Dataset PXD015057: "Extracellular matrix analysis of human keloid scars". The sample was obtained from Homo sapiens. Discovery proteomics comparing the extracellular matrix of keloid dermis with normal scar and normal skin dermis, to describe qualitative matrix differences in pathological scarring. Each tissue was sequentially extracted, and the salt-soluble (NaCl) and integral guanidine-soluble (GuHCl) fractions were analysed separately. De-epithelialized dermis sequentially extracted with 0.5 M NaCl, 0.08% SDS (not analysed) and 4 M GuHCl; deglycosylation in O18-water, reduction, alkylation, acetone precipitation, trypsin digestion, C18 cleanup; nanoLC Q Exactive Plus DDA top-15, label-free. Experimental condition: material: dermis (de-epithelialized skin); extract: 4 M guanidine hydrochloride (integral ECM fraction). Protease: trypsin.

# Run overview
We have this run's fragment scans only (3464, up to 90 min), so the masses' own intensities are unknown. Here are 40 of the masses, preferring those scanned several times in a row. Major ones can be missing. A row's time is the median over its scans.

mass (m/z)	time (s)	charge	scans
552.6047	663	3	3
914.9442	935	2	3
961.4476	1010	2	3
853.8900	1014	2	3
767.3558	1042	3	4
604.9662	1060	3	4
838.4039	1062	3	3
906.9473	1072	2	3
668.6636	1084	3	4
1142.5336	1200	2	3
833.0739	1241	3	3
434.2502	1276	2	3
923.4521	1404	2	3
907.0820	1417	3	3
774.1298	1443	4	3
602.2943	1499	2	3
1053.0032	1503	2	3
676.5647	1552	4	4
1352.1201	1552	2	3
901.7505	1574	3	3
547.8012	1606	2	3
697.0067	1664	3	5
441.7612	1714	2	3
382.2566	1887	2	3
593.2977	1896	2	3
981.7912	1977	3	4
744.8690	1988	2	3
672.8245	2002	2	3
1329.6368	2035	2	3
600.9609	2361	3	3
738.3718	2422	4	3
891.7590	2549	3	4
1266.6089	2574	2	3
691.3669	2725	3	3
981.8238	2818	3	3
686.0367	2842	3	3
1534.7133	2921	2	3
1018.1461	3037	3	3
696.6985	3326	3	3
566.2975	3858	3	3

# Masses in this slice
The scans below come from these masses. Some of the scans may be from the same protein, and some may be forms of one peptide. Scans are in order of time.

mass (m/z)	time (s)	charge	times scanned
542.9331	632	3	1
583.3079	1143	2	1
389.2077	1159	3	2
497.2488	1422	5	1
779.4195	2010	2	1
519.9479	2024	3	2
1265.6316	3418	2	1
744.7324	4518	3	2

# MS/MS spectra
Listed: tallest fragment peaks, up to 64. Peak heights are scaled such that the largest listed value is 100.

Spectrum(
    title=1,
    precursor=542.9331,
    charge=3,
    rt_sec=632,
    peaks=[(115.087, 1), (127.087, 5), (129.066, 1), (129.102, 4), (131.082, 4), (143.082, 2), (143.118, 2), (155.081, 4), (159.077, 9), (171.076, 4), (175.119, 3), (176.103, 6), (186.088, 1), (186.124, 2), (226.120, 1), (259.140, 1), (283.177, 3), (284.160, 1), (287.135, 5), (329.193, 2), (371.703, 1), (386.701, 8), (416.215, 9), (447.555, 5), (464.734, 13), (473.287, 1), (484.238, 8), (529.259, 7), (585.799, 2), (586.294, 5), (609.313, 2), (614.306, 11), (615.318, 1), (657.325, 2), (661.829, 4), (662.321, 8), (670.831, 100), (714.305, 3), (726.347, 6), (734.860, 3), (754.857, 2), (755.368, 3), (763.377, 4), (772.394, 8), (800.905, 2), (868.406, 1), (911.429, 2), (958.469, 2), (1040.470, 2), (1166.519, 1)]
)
Best candidate: TGQP[Oxidation]GLEGERGPP[Oxidation]GSR (confidence 0.70); else none of these (confidence 0.30)
Protein: Collagen alpha-3(V) chain (COL5A3, P25940), if the peptide is right
Identified fragments:
  127.087 int(GP-28)
  131.082 a2
  143.082 int(P[Oxidation]G-28)
  155.081 int(GP)
  159.077 b2
  171.076 int(P[Oxidation]G)
  175.119 y1
  186.088 int(GQ)
  259.140 a3
  284.160 int(P[Oxidation]GL)
  287.135 b3
  371.703 y7^2
  447.555 y13^3
  464.734 y9^2
  529.259 y10^2
  585.799 y11^2
  586.294 y6
  614.306 y12^2
  661.829 y13-18^2
  662.321 y13-17^2
  670.831 y13^2
  726.347 y14-17^2
  734.860 y14^2
  754.857 y15-17^2
  763.377 y15^2
  911.429 y9-17
  1040.470 y10-17

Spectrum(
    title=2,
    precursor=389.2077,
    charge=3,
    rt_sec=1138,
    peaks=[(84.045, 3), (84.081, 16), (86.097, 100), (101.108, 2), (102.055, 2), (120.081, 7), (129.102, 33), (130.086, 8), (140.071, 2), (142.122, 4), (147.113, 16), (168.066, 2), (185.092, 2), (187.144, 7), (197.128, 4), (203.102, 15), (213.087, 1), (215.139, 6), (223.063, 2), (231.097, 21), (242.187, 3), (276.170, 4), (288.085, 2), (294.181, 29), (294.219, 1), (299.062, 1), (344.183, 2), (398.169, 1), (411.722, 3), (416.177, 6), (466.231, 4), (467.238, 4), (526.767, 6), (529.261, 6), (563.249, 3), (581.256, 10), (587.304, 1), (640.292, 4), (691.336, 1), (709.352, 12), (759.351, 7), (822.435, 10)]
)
Best candidate: ITEIKDGDFK (confidence 0.99)
Protein: Decorin (DCN, P07585)
Identified fragments:
  84.045 immonium E-18
  84.081 immonium K-17
  86.097 immonium L/I
  101.108 immonium K
  102.055 immonium E
  120.081 immonium F
  129.102 y1-18
  130.086 y1-17
  147.113 y1
  187.144 a2
  197.128 b2-18
  203.102 int(TE-28)
  213.087 int(TE-18)
  215.139 b2
  231.097 int(TE)
  242.187 int(IK)
  276.170 y2-18
  288.085 int(DGD)
  294.181 y2
  344.183 b3
  411.722 y7^2
  416.177 int(KDGD)
  466.231 y4
  467.238 y8-18^2
  526.767 y9^2
  563.249 y5-18
  581.256 y5
  691.336 y6-18
  709.352 y6
  822.435 y7

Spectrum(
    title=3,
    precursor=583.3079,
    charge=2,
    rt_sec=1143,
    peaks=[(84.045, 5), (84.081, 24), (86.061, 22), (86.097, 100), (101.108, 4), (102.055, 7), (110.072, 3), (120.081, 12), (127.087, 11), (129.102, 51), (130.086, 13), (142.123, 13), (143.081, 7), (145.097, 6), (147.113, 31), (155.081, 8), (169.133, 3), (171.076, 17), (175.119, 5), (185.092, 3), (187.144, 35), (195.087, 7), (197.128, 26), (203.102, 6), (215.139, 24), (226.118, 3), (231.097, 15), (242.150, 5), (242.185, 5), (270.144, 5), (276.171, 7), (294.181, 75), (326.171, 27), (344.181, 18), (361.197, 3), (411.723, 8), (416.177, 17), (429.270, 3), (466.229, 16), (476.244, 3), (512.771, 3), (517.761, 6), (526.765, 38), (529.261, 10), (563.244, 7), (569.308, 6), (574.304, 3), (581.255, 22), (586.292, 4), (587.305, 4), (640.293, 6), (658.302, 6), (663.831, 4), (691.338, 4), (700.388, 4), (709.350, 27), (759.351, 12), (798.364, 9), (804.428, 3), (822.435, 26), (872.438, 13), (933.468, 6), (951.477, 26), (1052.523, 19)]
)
Same neutral mass as scan 2, at another charge and at about the same time. Recurring here: scan 2's y1, y2, y4, y5, y6, y7, y7^2 and y9^2.
Best candidate: ITEIKDGDFK (confidence 0.99)
Protein: Decorin (DCN, P07585)
Identified fragments:
  84.045 immonium E-18
  84.081 immonium K-17
  86.097 immonium L/I
  101.108 immonium K
  102.055 immonium E
  120.081 immonium F
  129.102 y1-18
  130.086 y1-17
  147.113 y1
  187.144 a2
  197.128 b2-18
  203.102 int(TE-28)
  215.139 b2
  231.097 int(TE)
  242.185 int(IK)
  276.171 y2-18
  294.181 y2
  326.171 b3-18
  344.181 b3
  411.723 y7^2
  416.177 int(KDGD)
  466.229 y4
  476.244 y8^2
  517.761 y9-18^2
  526.765 y9^2
  563.244 y5-18
  574.304 precursor-18^2
  581.255 y5
  691.338 y6-18
  700.388 b6
  709.350 y6
  804.428 y7-18
  822.435 y7
  872.438 b8
  933.468 y8-18
  951.477 y8
  1052.523 y9

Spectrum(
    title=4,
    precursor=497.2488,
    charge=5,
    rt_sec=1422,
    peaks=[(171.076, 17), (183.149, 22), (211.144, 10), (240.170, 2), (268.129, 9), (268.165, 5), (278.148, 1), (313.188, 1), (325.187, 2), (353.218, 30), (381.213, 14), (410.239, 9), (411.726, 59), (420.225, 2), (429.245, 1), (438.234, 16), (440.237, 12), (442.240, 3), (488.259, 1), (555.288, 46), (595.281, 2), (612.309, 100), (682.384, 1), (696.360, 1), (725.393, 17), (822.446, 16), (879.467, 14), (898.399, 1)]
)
Best candidate: GP[Oxidation]P[Oxidation]GPVGPSGKDGANGIP[Oxidation]GPIGP[Oxidation]P[Oxidation]GPR (confidence 0.10); else GPP[Oxidation]GP[Oxidation]VGPSGKDGANGIP[Oxidation]GPIGP[Oxidation]P[Oxidation]GPR (confidence 0.05); else GPP[Oxidation]GPVGP[Oxidation]SGKDGANGIP[Oxidation]GPIGP[Oxidation]P[Oxidation]GPR (confidence 0.05); else none of these (confidence 0.80)
Protein: Collagen alpha-1(II) chain (COL2A1, P02458), if the peptide is right
Identified fragments for the first candidate:
  171.076 b2
  183.149 int(PI-28)
  211.144 int(PI)
  268.129 int(P[Oxidation]GP)
  268.165 int(GPI)
  278.148 y5^2
  325.187 int(GPIG)
  381.213 int(IP[Oxidation]GP)
  411.726 y8^2
  438.234 int(PVGPS)
  440.237 y9^2
  442.240 y4
  555.288 y5
  595.281 y6-17
  612.309 y6
  725.393 y7
  822.446 y8
  879.467 y9

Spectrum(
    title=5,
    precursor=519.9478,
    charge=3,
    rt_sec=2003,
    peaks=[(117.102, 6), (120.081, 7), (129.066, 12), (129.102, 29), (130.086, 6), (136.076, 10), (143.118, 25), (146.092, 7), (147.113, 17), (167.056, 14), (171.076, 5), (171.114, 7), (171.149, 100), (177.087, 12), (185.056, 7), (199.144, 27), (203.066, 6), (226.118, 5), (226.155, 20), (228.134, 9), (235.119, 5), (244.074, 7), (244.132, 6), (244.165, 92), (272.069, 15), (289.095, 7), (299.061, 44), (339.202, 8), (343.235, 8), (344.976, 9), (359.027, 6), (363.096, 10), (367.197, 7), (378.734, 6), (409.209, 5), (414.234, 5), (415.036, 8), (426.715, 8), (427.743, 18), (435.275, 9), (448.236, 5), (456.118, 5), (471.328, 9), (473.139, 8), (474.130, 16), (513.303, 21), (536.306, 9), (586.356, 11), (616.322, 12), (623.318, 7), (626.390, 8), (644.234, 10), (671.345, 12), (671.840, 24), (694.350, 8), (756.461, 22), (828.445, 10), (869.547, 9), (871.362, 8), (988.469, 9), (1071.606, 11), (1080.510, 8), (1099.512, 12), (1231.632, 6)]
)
Best candidate: VVQC[Carbamidomethyl]SDLGLDKVPK (confidence 0.99)
Protein: Decorin (DCN, P07585)
Identified fragments:
  129.102 y1-18
  130.086 y1-17
  143.118 int(LG-28)
  147.113 y1
  171.114 int(LG)
  171.149 a2
  185.056 int(SD-18)
  199.144 b2
  203.066 int(SD)
  226.155 y2-18
  228.134 int(VQ)
  244.165 y2
  289.095 int(QC[Carbamidomethyl])
  343.235 y3
  363.096 int(C[Carbamidomethyl]SD)
  378.734 y7^2
  414.234 int(GLDK)
  435.275 y8^2
  471.328 y4
  536.306 y10^2
  586.356 y5
  616.322 y11^2
  671.345 y12-18^2
  671.840 y12-17^2
  756.461 y7
  869.547 y8
  1071.606 y10
  1231.632 y11

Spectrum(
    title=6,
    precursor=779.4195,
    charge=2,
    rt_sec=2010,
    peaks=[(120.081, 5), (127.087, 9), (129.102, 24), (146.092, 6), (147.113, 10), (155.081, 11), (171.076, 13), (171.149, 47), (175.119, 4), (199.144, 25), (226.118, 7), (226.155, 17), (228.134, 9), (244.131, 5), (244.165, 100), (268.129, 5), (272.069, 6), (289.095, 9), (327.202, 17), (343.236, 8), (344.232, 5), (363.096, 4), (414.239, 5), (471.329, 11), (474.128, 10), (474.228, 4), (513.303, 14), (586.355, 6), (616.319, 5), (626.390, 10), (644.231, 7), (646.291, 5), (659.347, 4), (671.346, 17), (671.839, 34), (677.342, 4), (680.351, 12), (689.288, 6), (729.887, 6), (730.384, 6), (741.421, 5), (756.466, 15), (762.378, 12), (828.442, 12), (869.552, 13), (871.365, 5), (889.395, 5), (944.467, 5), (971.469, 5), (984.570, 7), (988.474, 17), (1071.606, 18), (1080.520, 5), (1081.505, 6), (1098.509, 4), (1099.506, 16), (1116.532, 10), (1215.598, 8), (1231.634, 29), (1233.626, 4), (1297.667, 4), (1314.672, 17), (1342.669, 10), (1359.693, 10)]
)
The same neutral mass as scan 5, at another charge and at about the same time. Shared peaks include that scan's y3, y4, y5, y7, y8, y10, y11 and y11^2.
Best candidate: VVQC[Carbamidomethyl]SDLGLDKVPK (confidence 0.99)
Protein: Decorin (DCN, P07585)
Identified fragments:
  129.102 y1-18
  147.113 y1
  171.149 a2
  199.144 b2
  226.155 y2-18
  228.134 int(VQ)
  244.131 int(DK)
  244.165 y2
  289.095 int(QC[Carbamidomethyl])
  327.202 b3
  343.236 y3
  363.096 int(C[Carbamidomethyl]SD)
  471.329 y4
  586.355 y5
  616.319 y11^2
  671.346 y12-18^2
  671.839 y12-17^2
  680.351 y12^2
  689.288 b6
  729.887 y13^2
  730.384 y13^2+i
  756.466 y7
  869.552 y8
  984.570 y9
  1071.606 y10
  1215.598 b11
  1231.634 y11
  1314.672 b12
  1342.669 y12-17
  1359.693 y12

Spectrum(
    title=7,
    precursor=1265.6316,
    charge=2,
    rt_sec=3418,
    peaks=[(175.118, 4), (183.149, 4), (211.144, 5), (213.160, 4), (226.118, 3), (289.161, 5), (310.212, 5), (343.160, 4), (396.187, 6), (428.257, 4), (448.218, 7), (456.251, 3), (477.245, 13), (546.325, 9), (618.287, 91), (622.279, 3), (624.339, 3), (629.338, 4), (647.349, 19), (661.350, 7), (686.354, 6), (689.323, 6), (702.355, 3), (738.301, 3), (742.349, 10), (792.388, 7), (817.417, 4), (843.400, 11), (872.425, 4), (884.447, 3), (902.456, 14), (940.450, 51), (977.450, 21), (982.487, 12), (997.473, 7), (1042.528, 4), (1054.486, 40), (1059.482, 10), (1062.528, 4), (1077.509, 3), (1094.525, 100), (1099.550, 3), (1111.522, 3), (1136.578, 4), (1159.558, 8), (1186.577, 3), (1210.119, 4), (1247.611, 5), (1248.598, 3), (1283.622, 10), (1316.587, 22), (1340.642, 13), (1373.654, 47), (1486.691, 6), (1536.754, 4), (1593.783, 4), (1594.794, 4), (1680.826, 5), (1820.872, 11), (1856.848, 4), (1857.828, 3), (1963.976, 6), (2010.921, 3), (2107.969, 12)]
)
Best candidate: IVPLPGPP[Oxidation]GAEGLP[Oxidation]GSP[Oxidation]GFP[Oxidation]GPQGDR (confidence 0.35); else none of these (confidence 0.65)
Protein: Collagen alpha-1(IV) chain (COL4A1, P02462), if the peptide is right
Identified fragments:
  175.118 y1
  213.160 b2
  310.212 b3
  396.187 int(P[Oxidation]GPQ)
  742.349 y7
  977.450 y20^2
  1054.486 y22^2
  1059.482 y10
  1159.558 y24^2
  1316.587 y13
  1486.691 y15
  1856.848 y19
  2010.921 y21
  2107.969 y22

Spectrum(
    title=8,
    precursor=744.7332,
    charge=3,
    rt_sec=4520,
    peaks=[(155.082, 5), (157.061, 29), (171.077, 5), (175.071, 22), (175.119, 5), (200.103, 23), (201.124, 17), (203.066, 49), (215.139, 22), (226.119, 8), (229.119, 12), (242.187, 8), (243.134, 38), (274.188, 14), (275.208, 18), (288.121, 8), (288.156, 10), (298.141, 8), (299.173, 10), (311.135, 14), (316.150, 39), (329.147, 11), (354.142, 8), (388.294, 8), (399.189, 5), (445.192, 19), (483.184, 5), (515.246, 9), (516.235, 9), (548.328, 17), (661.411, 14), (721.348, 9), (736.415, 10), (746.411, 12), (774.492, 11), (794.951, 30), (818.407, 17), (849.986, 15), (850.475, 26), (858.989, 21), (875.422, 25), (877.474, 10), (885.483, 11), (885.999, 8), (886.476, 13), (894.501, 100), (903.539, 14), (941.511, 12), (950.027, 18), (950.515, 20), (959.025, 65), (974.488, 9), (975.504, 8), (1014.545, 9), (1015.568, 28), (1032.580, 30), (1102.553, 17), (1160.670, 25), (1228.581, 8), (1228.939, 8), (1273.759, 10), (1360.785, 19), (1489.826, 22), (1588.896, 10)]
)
Best candidate: SDLEAQVESLKEELLC[Carbamidomethyl]LKK (confidence 0.99)
Protein: Keratin, type I cuticular Ha5 (KRT35, Q92764) (or a close relative)
Identified fragments:
  175.071 a2
  200.103 int(AQ)
  201.124 int(SL)
  203.066 b2
  215.139 int(LE-28)
  229.119 int(DL)
  242.187 int(LK)
  243.134 int(LE)
  275.208 y2
  288.156 a3
  298.141 b3-18
  299.173 int(AQV)
  311.135 int(EAQ-18)
  316.150 b3
  329.147 int(EAQ)
  388.294 y3
  445.192 b4
  516.235 b5
  548.328 y4
  661.411 y5
  721.348 b13-17^2
  736.415 y12-18^2
  774.492 y6
  794.951 y13^2
  849.986 y14-18^2
  850.475 y14-17^2
  858.989 y14^2
  885.483 y15-18^2
  885.999 y15-17^2
  894.501 y15^2
  903.539 y7
  950.027 y16-18^2
  950.515 y16-17^2
  959.025 y16^2
  1014.545 y8-18
  1015.568 y17^2
  1032.580 y8
  1160.670 y9
  1273.759 y10
  1360.785 y11
  1489.826 y12
  1588.896 y13

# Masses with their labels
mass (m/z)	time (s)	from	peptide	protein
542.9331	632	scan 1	TGQP[Oxidation]GLEGERGPP[Oxidation]GSR (uncertain)	COL5A3, if the peptide is right
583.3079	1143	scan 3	ITEIKDGDFK	DCN
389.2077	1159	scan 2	ITEIKDGDFK	DCN
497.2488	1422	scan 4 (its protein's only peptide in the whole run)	GP[Oxidation]P[Oxidation]GPVGPSGKDGANGIP[Oxidation]GPIGP[Oxidation]P[Oxidation]GPR (only a guess)	COL2A1, if the peptide is right (rests on one peptide)
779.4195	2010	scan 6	VVQC[Carbamidomethyl]SDLGLDKVPK	DCN
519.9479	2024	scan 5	VVQC[Carbamidomethyl]SDLGLDKVPK	DCN
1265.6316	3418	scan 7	IVPLPGPP[Oxidation]GAEGLP[Oxidation]GSP[Oxidation]GFP[Oxidation]GPQGDR (only a guess)	COL4A1, if the peptide is right
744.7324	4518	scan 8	SDLEAQVESLKEELLC[Carbamidomethyl]LKK	KRT35 (or a close relative)

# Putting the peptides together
- Scans 2, 3, 5 and 6: 2 peptides of Decorin (DCN, P07585). These scans cover residues 64-77 and 93-102 of its 359 residues.